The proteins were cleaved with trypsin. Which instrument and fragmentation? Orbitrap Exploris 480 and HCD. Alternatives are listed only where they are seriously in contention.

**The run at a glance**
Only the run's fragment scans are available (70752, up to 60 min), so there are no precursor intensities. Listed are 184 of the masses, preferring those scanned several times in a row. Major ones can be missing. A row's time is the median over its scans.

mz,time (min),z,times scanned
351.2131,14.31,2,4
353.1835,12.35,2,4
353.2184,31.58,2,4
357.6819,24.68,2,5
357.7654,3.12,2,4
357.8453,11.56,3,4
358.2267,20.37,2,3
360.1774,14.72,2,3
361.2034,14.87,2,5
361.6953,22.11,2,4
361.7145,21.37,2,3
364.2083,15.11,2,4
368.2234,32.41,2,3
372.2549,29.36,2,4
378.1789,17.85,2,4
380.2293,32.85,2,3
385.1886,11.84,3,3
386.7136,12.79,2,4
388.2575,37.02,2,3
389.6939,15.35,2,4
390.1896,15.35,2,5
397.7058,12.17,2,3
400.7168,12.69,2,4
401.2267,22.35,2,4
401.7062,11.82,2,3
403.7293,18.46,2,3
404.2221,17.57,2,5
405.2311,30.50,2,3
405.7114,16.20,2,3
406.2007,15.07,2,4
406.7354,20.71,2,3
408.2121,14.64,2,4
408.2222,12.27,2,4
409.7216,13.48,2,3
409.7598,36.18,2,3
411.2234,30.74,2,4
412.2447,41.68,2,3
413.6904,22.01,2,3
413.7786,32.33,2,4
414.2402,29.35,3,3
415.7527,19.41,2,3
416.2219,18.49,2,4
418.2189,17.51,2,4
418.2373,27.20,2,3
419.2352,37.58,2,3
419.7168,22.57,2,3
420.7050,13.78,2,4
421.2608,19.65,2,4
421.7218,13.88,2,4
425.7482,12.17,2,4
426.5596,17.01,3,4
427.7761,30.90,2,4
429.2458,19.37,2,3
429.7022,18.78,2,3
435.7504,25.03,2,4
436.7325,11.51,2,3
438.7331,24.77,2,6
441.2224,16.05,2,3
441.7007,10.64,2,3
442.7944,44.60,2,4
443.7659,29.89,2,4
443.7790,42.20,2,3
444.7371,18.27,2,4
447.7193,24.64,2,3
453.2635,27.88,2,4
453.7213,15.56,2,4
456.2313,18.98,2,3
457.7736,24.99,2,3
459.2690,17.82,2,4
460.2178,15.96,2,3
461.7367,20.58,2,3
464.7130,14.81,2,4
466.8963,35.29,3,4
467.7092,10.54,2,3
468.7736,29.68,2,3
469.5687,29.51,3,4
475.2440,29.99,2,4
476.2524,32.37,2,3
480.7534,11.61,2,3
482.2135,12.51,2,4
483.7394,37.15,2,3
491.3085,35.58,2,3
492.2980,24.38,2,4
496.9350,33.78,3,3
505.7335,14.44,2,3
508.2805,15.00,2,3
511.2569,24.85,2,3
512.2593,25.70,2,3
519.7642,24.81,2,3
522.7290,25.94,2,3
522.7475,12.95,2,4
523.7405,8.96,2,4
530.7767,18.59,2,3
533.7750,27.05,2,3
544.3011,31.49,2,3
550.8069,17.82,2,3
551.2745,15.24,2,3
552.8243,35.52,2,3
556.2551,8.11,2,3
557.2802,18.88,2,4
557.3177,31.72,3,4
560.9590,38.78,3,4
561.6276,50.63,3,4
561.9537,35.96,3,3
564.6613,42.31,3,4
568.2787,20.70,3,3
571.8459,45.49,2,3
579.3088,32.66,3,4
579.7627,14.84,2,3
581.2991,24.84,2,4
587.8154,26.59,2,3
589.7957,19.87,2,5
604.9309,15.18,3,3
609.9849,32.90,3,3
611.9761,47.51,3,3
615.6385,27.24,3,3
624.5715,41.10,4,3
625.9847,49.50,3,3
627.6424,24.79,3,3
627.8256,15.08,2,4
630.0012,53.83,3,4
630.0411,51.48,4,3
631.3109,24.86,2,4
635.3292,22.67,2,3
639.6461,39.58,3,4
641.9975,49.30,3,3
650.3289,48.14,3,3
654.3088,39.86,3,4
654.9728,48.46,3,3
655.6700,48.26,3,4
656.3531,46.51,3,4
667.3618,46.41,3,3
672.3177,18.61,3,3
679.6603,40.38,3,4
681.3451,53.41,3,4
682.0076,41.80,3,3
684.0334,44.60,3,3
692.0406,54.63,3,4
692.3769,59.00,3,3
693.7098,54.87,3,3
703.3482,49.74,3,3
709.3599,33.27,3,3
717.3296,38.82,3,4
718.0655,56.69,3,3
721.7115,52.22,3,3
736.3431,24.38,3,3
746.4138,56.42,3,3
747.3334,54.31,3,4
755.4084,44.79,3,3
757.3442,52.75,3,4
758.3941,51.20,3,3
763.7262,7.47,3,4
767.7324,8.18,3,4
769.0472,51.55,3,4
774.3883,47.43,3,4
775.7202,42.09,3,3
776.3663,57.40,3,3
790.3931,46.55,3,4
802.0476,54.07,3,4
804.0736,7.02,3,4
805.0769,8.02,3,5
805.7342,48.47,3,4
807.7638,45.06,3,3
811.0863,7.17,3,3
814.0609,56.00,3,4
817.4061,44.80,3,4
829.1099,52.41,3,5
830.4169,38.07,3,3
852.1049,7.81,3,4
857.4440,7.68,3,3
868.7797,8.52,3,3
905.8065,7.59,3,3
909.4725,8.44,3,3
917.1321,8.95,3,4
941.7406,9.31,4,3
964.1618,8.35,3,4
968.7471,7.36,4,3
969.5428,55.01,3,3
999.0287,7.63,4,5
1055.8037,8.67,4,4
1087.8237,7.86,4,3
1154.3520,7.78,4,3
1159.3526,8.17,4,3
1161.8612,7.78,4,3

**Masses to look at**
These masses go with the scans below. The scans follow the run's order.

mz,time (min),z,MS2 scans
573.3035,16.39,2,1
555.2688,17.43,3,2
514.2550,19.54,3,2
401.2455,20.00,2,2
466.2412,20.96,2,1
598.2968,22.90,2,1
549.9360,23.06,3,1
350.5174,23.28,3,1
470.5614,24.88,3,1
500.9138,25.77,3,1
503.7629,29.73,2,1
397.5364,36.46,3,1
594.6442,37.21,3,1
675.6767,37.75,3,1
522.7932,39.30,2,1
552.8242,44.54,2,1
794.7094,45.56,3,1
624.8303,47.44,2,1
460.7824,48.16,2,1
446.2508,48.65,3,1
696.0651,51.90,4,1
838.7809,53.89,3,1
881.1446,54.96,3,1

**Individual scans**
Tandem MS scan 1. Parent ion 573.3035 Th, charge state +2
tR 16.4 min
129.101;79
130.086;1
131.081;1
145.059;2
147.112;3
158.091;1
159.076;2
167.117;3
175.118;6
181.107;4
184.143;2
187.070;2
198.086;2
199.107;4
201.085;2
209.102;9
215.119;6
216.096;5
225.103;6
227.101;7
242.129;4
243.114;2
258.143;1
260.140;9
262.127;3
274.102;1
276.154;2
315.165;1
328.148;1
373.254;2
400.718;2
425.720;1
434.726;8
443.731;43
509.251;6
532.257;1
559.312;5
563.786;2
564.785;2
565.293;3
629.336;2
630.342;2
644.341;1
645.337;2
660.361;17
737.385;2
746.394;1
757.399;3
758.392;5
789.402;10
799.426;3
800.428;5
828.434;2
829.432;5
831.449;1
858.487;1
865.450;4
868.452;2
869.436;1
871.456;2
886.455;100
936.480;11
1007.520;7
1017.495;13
Peak labels:
175.12  y1 +R
373.25  y3 +VV
559.31  y5 +GE
660.36  y6 +T
789.40  y7 +E
886.46  y8 +P
443.73  y8++
1017.50  y9 +M
509.25  y9++
260.14  b2 +KM
158.09  y1-NH3
868.45  y8-H2O
869.44  y8-NH3
434.73  y8-H2O++
242.13  b2-H2O
243.11  b2-NH3
564.79  prec-NH3++
131.08  internal TG-CO
159.08  internal TG
187.07  internal GE
199.11  internal PE-CO
227.10  internal PE
328.15  internal PET
Candidate peptides:
- KMPETGEVVR (prob. 99%)

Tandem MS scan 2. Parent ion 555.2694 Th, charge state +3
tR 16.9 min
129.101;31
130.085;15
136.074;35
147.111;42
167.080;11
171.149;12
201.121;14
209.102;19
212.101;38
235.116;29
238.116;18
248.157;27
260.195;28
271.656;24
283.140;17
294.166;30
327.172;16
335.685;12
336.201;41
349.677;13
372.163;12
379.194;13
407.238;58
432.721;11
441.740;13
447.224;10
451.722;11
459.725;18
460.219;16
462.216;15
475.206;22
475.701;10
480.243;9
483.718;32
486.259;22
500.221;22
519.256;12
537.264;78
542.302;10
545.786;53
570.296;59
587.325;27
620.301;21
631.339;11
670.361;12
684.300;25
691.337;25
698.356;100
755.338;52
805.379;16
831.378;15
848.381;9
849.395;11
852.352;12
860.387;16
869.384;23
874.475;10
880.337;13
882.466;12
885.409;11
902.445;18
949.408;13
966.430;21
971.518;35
Peak labels:
147.11  y1 +K
248.16  y2 +T
379.19  y3 +M
480.24  y4 +T
537.26  y5 +G
684.30  y6 +M(ox)
755.34  y7 +A
869.38  y8 +N
966.43  y9 +P
483.72  y9++
336.20  b3 +VVH
407.24  b4 +A
570.30  b5 +Y
698.36  b6 +Q
349.68  b6++
129.10  y1-H2O
130.09  y1-NH3
519.26  y5-H2O
620.30  y6-CH4SO
691.34  y7-CH4SO
805.38  y8-CH4SO
852.35  y8-NH3
949.41  y9-NH3
451.72  y9-CH4SO++
475.21  y9-NH3++
171.15  a2
542.30  a5
670.36  a6
209.10  internal HA
212.10  internal PN
283.14  internal PNA
372.16  internal HAY
500.22  internal HAYQ
136.07  immonium Y
Candidate peptides:
- VVHAYQPNAM(ox)GTMTK (prob. 99%)

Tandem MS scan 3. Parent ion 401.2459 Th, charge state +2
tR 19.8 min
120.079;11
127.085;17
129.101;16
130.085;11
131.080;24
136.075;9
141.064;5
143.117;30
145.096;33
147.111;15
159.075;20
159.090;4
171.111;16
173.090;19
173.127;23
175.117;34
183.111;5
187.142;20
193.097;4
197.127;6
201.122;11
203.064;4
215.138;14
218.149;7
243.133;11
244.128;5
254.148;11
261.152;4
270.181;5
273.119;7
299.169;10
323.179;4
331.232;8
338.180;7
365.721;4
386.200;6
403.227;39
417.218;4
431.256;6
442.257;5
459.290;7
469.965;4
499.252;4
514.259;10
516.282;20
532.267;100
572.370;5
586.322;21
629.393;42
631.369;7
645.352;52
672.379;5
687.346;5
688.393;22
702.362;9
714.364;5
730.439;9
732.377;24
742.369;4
Peak labels:
147.11  y1 +K
218.15  y2 +A
331.23  y3 +L
459.29  y4 +Q
572.37  y5 +L
629.39  y6 +G
730.44  y7 +T
365.72  y7++
173.09  b2 +AT
129.10  y1-H2O
130.09  y1-NH3
201.12  y2-NH3
442.26  y4-NH3
145.10  a2
299.17  internal GLQ
Candidate peptides:
- ATGLQLAK (prob. 99%)

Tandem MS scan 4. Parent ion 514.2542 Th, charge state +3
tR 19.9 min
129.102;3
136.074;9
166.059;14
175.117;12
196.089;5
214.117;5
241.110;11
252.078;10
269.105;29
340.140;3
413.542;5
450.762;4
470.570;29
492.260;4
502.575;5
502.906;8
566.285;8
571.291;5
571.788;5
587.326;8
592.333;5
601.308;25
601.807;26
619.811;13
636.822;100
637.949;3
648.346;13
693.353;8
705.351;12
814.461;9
Peak labels:
175.12  y1 +R
648.35  y6
601.31  y10++
636.82  y11++ +A
705.35  y12++ +H
470.57  y12+++
269.11  b2 +MH
340.14  b3 +A
241.11  a2
214.12  internal GGV
136.07  immonium Y
601.81  y10++ isotope
Candidate peptides:
- MHAAYYRPGGVYR (prob. 90%)

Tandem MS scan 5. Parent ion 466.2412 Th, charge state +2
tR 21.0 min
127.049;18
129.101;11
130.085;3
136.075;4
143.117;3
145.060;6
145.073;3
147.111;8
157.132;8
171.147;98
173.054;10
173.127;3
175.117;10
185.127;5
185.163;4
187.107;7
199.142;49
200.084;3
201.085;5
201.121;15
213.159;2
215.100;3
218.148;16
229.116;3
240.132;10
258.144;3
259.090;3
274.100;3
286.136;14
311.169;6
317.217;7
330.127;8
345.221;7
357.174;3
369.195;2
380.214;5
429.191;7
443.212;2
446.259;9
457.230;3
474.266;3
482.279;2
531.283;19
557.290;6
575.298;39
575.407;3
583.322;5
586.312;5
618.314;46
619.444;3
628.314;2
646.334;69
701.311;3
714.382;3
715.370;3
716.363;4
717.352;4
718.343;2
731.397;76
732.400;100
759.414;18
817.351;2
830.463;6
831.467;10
Peak labels:
147.11  y1 +K
218.15  y2 +A
317.22  y3 +V
446.26  y4 +E
575.30  y5 +E
646.33  y6 +A
759.41  y7 +L
380.21  y7++
173.05  b2 +GD
286.14  b3 +L
357.17  b4 +A
129.10  y1-H2O
130.09  y1-NH3
201.12  y2-NH3
557.29  y5-H2O
145.06  a2
258.14  a3
457.23  prec-H2O++
330.13  internal AEE
429.19  internal DLAE
443.21  internal LAEE
Candidate peptides:
- GDLAEEVAK (prob. 99%)

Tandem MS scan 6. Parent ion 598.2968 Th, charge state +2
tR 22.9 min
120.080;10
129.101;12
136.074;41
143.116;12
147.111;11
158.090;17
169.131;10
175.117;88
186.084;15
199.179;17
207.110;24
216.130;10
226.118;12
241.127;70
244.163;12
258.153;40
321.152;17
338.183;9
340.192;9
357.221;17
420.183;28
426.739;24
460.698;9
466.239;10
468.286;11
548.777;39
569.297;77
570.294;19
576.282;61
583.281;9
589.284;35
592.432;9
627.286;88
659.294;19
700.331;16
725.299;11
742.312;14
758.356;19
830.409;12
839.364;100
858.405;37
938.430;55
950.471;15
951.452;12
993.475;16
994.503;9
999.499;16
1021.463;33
Peak labels:
175.12  y1 +R
338.18  y2 +Y
627.29  y5 +MSA
742.31  y6 +D
839.36  y7 +P
420.18  y7++
938.43  y8 +V
258.15  b2 +TR
357.22  b3 +V
569.30  b5 +PD
700.33  b6 +M
858.41  b8 +SA
1021.46  b9 +Y
158.09  y1-NH3
321.15  y2-NH3
241.13  b2-NH3
340.19  b3-NH3
830.41  a8
993.48  a9
589.28  prec-H2O++
136.07  immonium Y
Candidate peptides:
- TRVPDMSAYR (prob. 99%)

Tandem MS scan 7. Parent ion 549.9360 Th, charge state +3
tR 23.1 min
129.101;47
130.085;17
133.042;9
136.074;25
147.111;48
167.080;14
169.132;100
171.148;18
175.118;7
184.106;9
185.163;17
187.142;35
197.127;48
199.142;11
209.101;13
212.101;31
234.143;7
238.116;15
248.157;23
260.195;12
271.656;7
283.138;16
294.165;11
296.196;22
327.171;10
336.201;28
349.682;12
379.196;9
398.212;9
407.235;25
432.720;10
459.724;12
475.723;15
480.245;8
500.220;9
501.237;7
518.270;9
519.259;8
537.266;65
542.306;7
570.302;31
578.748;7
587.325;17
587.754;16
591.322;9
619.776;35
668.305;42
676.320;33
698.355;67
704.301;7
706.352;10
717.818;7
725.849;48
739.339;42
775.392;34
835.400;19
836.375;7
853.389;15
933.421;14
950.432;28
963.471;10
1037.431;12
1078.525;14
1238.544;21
Compared with scan 2, this peptide measures about 16.00 Da lighter. Recurring here: that scan's b5, b6, b6++, y1, y2, y3, y4 and y5. Moved by the same mass, divided by the ion's charge: scan 2's y6 to 668.31, y7 to 739.34, y8 to 853.39, y9 to 950.43, y9++ to 475.72.
Peak labels:
147.11  y1 +K
248.16  y2 +T
379.20  y3 +M
480.25  y4 +T
537.27  y5 +G
668.31  y6 +M
739.34  y7 +A
853.39  y8 +N
950.43  y9 +P
475.72  y9++
199.14  b2 +VV
336.20  b3 +H
407.24  b4 +A
570.30  b5 +Y
698.36  b6 +Q
349.68  b6++
398.21  b7++ +P
129.10  y1-H2O
130.09  y1-NH3
519.26  y5-H2O
933.42  y9-NH3
963.47  b9-NH3
171.15  a2
542.31  a5
184.11  internal PN-CO
209.10  internal HA
212.10  internal PN
283.14  internal PNA
500.22  internal HAYQ
136.07  immonium Y
Candidate peptides:
- VVHAYQPNAMGTMTK (prob. 99%)

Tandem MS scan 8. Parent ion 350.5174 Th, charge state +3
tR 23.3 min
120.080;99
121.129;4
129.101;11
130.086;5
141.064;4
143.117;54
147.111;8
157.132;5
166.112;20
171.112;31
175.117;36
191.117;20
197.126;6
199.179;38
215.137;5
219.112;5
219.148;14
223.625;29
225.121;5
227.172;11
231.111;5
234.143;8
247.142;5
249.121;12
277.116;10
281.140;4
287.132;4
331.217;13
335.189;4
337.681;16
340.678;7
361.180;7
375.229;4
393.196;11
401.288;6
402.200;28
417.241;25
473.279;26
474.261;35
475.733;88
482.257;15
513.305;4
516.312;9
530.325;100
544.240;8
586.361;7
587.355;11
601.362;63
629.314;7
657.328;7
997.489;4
Peak labels:
175.12  y1 +R
331.22  y2 +R
166.11  y2++
223.63  y3++ +D
281.14  y4++ +D
337.68  y5++ +L
402.20  y6++ +E
475.73  y7++ +F
247.14  b2 +VF
544.24  y4-NH3
657.33  y5-NH3
393.20  y6-H2O++
219.15  a2
120.08  immonium F
Candidate peptides:
- VFELDDRR (prob. 99%)

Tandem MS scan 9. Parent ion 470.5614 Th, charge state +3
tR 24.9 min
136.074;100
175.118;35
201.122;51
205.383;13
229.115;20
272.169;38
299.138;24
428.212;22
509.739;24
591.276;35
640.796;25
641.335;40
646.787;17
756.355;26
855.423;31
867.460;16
Peak labels:
175.12  y1 +R
641.34  y5
756.36  y6 +D
855.42  y7 +V
428.21  y7++
509.74  y8++ +Y
591.28  y9++ +Y
229.12  b2 +VE
646.79  y10-H2O++
201.12  a2
136.07  immonium Y
Candidate peptides:
- VEYYVDHTIDR (prob. 99%)

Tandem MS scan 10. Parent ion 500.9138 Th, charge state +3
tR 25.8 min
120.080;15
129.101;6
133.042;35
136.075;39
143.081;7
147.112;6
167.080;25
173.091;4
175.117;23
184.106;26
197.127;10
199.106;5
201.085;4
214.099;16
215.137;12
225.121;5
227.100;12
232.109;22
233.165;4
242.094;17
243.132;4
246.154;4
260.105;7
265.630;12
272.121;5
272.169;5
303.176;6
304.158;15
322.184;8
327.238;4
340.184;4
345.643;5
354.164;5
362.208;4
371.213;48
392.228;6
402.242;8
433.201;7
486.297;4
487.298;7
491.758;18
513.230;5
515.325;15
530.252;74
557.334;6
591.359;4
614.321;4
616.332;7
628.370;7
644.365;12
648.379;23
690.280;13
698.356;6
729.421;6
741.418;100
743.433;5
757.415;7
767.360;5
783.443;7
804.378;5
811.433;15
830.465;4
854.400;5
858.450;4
Peak labels:
175.12  y1 +R
304.16  y2 +E
433.20  y3 +E
530.25  y4 +P
265.63  y4++
690.28  y5 +C(cam)
345.64  y5++
322.18  b3 +IAH
591.36  b6 +LGV
648.38  b7 +G
811.43  b8 +Y
513.23  y4-NH3
783.44  a8
133.04  immonium C(cam)
136.08  immonium Y
Candidate peptides:
- IAHLGVGYC(cam)PEER (prob. 99%)

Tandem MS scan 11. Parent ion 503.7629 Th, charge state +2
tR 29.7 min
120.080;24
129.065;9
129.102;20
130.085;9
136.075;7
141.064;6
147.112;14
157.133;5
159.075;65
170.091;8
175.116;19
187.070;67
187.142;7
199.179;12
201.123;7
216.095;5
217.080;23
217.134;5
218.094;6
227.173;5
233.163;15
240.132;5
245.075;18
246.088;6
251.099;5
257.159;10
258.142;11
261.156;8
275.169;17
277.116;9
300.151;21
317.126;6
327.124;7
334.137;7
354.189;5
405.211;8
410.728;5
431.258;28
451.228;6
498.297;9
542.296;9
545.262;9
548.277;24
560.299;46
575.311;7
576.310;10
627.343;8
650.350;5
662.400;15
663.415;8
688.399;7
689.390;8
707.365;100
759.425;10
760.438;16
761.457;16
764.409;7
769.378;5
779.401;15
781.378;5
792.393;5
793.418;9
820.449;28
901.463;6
Peak labels:
147.11  y1 +K
275.17  y2 +Q
707.37  y6
354.19  y6++
820.45  y7 +I
410.73  y7++
187.07  b2 +GE
300.15  b3 +I
560.30  b5 +FI
129.10  y1-H2O
130.09  y1-NH3
257.16  y2-H2O
258.14  y2-NH3
542.30  b5-H2O
159.08  a2
233.16  internal IF-CO
261.16  internal IF
120.08  immonium F
Candidate peptides:
- GEIFIDGQK (prob. 70%)
- none of these (prob. 30%)

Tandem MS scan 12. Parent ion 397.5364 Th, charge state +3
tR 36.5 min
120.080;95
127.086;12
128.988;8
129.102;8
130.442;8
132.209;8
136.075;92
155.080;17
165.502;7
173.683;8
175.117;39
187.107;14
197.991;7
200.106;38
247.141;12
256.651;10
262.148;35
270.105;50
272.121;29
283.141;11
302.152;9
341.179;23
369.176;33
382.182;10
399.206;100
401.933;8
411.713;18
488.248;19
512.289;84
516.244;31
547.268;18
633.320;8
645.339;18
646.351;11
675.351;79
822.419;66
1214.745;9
Peak labels:
175.12  y1 +R
262.15  y2 +S
399.21  y3 +H
200.11  y3++
512.29  y4 +L
256.65  y4++
675.35  y5 +Y
822.42  y6 +F
411.71  y6++
547.27  y9++ +GDV
155.08  b2 +PG
270.11  b3 +D
369.18  b4 +V
516.24  b5 +F
382.18  y3-NH3
127.09  a2
341.18  a4
488.25  a5
247.14  internal VF
272.12  internal GDV
120.08  immonium F
136.08  immonium Y
Candidate peptides:
- PGDVFYLHSR (prob. 99%)

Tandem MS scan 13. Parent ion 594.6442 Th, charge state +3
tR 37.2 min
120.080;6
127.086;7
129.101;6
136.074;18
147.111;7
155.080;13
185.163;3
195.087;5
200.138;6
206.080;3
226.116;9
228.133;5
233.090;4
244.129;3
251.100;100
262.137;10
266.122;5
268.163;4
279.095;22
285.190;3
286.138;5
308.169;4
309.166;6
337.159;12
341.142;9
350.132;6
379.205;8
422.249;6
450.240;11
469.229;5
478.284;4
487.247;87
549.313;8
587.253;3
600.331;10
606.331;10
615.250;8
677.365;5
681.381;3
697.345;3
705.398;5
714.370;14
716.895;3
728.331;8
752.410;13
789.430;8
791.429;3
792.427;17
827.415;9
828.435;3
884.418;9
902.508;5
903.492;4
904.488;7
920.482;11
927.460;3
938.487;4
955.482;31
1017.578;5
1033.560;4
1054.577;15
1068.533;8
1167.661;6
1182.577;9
Peak labels:
147.11  y1 +K
262.14  y2 +D
487.25  y4 +PQ
244.13  y4++
600.33  y5 +I
714.37  y6 +N
1054.58  y10
1167.66  y11 +I
681.38  y13++ +GH
716.90  y14++ +A
752.41  y15++ +A
279.10  b2 +DY
350.13  b3 +A
615.25  b6 +AGH
728.33  b7 +I
884.42  b9 +VG
1068.53  b11 +AL
1182.58  b12 +N
129.10  y1-H2O
697.35  y6-NH3
938.49  y9-NH3
469.23  b10-H2O++
251.10  a2
587.25  a6
195.09  internal GH
200.14  internal LN-CO
226.12  internal PQ
228.13  internal LN
266.12  internal AGH
308.17  internal GHI
337.16  internal AAGH
341.14  internal PQD
379.21  internal AGHI
136.07  immonium Y
Candidate peptides:
- DYAAGHIVGALNIPQDK (prob. 99%)

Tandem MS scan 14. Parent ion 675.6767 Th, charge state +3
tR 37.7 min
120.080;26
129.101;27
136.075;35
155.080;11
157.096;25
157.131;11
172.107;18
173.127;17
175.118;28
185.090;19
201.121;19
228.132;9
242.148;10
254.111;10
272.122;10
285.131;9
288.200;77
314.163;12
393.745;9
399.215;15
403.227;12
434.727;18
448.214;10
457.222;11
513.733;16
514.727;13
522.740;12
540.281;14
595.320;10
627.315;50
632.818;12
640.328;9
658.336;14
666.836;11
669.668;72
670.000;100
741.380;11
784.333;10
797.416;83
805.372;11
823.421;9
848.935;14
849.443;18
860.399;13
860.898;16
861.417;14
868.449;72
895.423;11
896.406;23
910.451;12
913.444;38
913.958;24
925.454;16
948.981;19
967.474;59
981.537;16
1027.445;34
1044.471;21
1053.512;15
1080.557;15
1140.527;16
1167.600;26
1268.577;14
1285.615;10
Peak labels:
175.12  y1 +R
288.20  y2 +L
403.23  y3 +D
540.28  y4 +H
627.32  y5 +S
314.16  y5++
797.42  y7 +GI
399.22  y7++
868.45  y8 +A
434.73  y8++
981.54  y9 +L
848.94  y15++
948.98  y17++ +AE
913.44  b8
457.22  b8++
1044.47  b9 +M
522.74  b9++
1285.62  b12 +LAG
895.42  b8-H2O
896.41  b8-NH3
448.21  b8-H2O++
1027.45  b9-NH3
513.73  b9-H2O++
1140.53  b10-NH3
1268.58  b12-NH3
860.40  b16-H2O++
860.90  b16-NH3++
172.11  a2
669.67  prec-H2O+++
670.00  prec-NH3+++
173.13  internal IS-CO
201.12  internal IS
242.15  internal LAG
254.11  internal AEA-H2O
272.12  internal AEA
849.44  y15++ isotope
Candidate peptides:
- QAEADRELMLAGISHDLR (prob. 99%)

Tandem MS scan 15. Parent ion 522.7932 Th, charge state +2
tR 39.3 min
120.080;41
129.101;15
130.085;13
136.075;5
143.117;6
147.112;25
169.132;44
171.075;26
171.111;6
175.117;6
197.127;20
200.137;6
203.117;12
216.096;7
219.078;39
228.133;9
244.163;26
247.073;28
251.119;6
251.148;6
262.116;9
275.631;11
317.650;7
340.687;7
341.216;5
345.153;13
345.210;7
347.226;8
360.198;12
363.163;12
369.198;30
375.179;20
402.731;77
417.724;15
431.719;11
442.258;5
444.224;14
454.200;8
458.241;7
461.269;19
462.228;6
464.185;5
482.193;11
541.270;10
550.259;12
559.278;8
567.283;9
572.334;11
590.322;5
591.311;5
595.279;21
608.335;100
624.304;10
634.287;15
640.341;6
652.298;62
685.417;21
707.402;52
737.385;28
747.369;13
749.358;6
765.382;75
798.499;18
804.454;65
Peak labels:
147.11  y1 +K
244.16  y2 +P
345.21  y3 +T
572.33  y5 +NI
685.42  y6 +L
798.50  y7 +L
247.07  b2 +DM
129.10  y1-H2O
130.09  y1-NH3
219.08  a2
Candidate peptides:
- DMLLNITPK (prob. 99%)
Looks chimeric with: GGTEHLGLPVFNTVK, 3+, precursor 523.62. Ions: b3 216.10, y3 347.23, y4 461.27, b5 482.19, b6 595.28, y5 608.34, b7 652.30, y6 707.40, b8 765.38, y7 804.45

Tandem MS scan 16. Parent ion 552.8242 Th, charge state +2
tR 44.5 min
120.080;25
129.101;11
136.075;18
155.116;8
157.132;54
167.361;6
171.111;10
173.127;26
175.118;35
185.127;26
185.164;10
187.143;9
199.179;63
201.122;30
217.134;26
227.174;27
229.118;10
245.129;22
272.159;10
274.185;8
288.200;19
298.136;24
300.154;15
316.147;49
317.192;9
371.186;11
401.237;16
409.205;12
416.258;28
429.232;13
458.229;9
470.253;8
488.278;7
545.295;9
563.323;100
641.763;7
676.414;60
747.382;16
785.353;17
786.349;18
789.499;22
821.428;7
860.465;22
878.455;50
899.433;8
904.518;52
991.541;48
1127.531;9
Peak labels:
175.12  y1 +R
317.19  y3 +AA
416.26  y4 +V
563.32  y5 +F
676.41  y6 +L
789.50  y7 +L
904.52  y8 +D
991.54  y9 +S
201.12  b2 +LS
316.15  b3 +D
429.23  b4 +L
298.14  b3-H2O
173.13  a2
401.24  a4
171.11  internal VA
199.18  internal LL-CO
227.17  internal LL
229.12  internal DL
120.08  immonium F
Candidate peptides:
- LSDLLFVAAR (prob. 99%)

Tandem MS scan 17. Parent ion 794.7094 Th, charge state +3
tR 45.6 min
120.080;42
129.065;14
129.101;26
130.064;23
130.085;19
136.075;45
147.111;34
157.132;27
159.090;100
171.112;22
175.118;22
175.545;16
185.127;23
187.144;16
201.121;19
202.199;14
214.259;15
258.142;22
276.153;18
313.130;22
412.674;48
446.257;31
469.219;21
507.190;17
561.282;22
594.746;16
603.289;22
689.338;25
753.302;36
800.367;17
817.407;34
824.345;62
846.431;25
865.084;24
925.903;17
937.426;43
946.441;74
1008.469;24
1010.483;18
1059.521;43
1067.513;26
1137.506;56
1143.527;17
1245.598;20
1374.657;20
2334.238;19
Peak labels:
147.11  y1 +K
276.15  y2 +E
446.26  y4 +GI
561.28  y5 +D
689.34  y6 +Q
817.41  y7 +Q
946.44  y8 +E
1059.52  y9 +L
1245.60  y10 +W
1374.66  y11 +E
313.13  b6++
753.30  b7 +Q
824.35  b8 +A
412.67  b8++
937.43  b9 +L
469.22  b9++
1008.47  b10 +A
1137.51  b11 +E
129.10  y1-H2O
130.09  y1-NH3
258.14  y2-H2O
800.37  y7-NH3
157.13  internal AL-CO
171.11  internal GI
185.13  internal AL
159.09  immonium W
Candidate peptides:
- AHC(cam)ANAQALAEWLEQQDGIEK (prob. 99%)

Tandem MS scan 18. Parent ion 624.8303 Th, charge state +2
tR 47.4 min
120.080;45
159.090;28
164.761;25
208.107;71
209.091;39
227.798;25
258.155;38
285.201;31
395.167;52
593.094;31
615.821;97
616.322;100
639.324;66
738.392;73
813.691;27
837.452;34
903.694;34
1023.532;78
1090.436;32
Peak labels:
639.32  y5
738.39  y6 +V
837.45  y7 +V
1023.53  y8 +W
208.11  b2-H2O
209.09  b2-NH3
395.17  b3-NH3
615.82  prec-H2O++
616.32  prec-NH3++
159.09  immonium W
Candidate peptides:
- QPWVVYGLMR (prob. 90%)

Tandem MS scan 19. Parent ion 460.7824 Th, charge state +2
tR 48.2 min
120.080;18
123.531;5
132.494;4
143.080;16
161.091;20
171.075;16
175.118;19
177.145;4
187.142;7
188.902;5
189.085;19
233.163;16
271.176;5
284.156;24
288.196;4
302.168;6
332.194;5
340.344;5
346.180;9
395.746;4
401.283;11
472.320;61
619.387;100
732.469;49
Peak labels:
175.12  y1 +R
401.28  y3 +LL
472.32  y4 +A
619.39  y5 +F
732.47  y6 +L
189.09  b2 +ST
302.17  b3 +L
271.18  y2-NH3
171.08  b2-H2O
284.16  b3-H2O
161.09  a2
332.19  internal LFA
120.08  immonium F
Candidate peptides:
- STLFALLR (prob. 99%)

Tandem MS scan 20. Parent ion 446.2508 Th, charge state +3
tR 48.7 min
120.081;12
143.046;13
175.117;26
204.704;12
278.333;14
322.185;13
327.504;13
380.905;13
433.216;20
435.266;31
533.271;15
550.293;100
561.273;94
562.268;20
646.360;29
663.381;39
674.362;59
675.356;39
Peak labels:
175.12  y1 +R
322.19  y2 +F
435.27  y3 +I
550.29  y4 +D
663.38  y5 +I
433.22  b3 +RFE
561.27  b4 +Q
674.36  b5 +L
533.27  y4-NH3
646.36  a5
120.08  immonium F
Candidate peptides:
- RFEQLIDIFR (prob. 99%)

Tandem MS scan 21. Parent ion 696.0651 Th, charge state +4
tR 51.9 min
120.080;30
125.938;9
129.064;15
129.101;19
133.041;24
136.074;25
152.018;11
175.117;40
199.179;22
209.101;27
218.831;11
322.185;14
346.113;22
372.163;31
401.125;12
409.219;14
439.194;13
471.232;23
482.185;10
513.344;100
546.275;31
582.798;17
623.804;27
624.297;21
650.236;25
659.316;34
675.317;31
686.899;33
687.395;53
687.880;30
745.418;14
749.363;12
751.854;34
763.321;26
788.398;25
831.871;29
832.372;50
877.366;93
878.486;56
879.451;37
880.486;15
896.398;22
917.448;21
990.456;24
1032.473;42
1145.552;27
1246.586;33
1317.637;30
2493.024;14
Peak labels:
175.12  y1 +R
322.19  y2 +F
409.22  y3 +S
546.28  y4 +H
675.32  y5 +E
788.40  y6 +L
917.45  y7 +E
1032.47  y8 +D
1145.55  y9 +L
1246.59  y10 +T
623.80  y10++
1317.64  y11 +A
659.32  y11++
751.85  y13++ +GQ
831.87  y14++ +C(cam)
896.40  y15++ +E
209.10  b2 +AH
372.16  b3 +Y
471.23  b4 +V
346.11  internal C(cam)GQ
120.08  immonium F
133.04  immonium C(cam)
136.07  immonium Y
832.37  y14++ isotope
Candidate peptides:
- AHYVC(cam)MNIEC(cam)GQATLDELEHSFR via the M+1 peak (prob. 98%)

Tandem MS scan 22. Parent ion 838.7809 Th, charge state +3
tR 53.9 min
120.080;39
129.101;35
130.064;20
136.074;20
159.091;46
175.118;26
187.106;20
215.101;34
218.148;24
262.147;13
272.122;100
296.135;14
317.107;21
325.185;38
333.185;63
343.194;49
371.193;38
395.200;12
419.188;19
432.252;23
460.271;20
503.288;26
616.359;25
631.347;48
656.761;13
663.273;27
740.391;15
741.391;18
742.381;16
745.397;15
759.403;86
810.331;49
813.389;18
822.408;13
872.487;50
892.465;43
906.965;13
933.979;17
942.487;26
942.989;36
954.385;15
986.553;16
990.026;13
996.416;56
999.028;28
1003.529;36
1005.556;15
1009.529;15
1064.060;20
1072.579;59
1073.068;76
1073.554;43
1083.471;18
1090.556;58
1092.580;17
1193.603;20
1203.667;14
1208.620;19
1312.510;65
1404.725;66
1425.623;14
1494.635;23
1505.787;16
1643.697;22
Peak labels: none made
Candidate peptides: no reliable match

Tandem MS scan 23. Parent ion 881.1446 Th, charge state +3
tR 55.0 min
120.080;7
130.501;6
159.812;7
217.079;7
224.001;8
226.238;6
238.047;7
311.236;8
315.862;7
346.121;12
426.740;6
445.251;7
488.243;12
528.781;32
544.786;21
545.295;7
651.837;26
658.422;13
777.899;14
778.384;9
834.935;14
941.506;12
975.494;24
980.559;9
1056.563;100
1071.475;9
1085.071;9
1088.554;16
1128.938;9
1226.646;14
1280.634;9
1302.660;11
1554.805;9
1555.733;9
Peak labels:
658.42  y6
1056.56  y10
528.78  y10++
1226.65  y12 +GL
975.49  b9
488.24  b9++
1088.55  b10 +I
544.79  b10++
1302.66  b12 +VD
651.84  b12++
941.51  y9-H2O
Candidate peptides:
- LQEHAPDIAIVDLGLPGEDGLSLIR (prob. 60%)
- none of these (prob. 40%)

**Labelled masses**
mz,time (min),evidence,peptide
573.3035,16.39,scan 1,KMPETGEVVR
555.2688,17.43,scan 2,VVHAYQPNAM(ox)GTMTK
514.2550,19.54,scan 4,MHAAYYRPGGVYR
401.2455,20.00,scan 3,ATGLQLAK
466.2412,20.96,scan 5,GDLAEEVAK
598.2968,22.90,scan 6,TRVPDMSAYR
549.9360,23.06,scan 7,VVHAYQPNAMGTMTK
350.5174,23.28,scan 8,VFELDDRR
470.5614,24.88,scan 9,VEYYVDHTIDR
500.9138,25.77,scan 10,IAHLGVGYC(cam)PEER
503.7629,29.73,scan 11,GEIFIDGQK (uncertain)
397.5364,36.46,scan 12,PGDVFYLHSR
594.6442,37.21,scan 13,DYAAGHIVGALNIPQDK
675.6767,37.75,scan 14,QAEADRELMLAGISHDLR
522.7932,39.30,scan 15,DMLLNITPK
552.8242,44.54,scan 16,LSDLLFVAAR
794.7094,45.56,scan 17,AHC(cam)ANAQALAEWLEQQDGIEK
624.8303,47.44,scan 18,QPWVVYGLMR
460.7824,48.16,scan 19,STLFALLR
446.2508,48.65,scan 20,RFEQLIDIFR
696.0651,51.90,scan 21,AHYVC(cam)MNIEC(cam)GQATLDELEHSFR via the M+1 peak
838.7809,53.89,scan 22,no label
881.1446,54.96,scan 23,LQEHAPDIAIVDLGLPGEDGLSLIR (uncertain)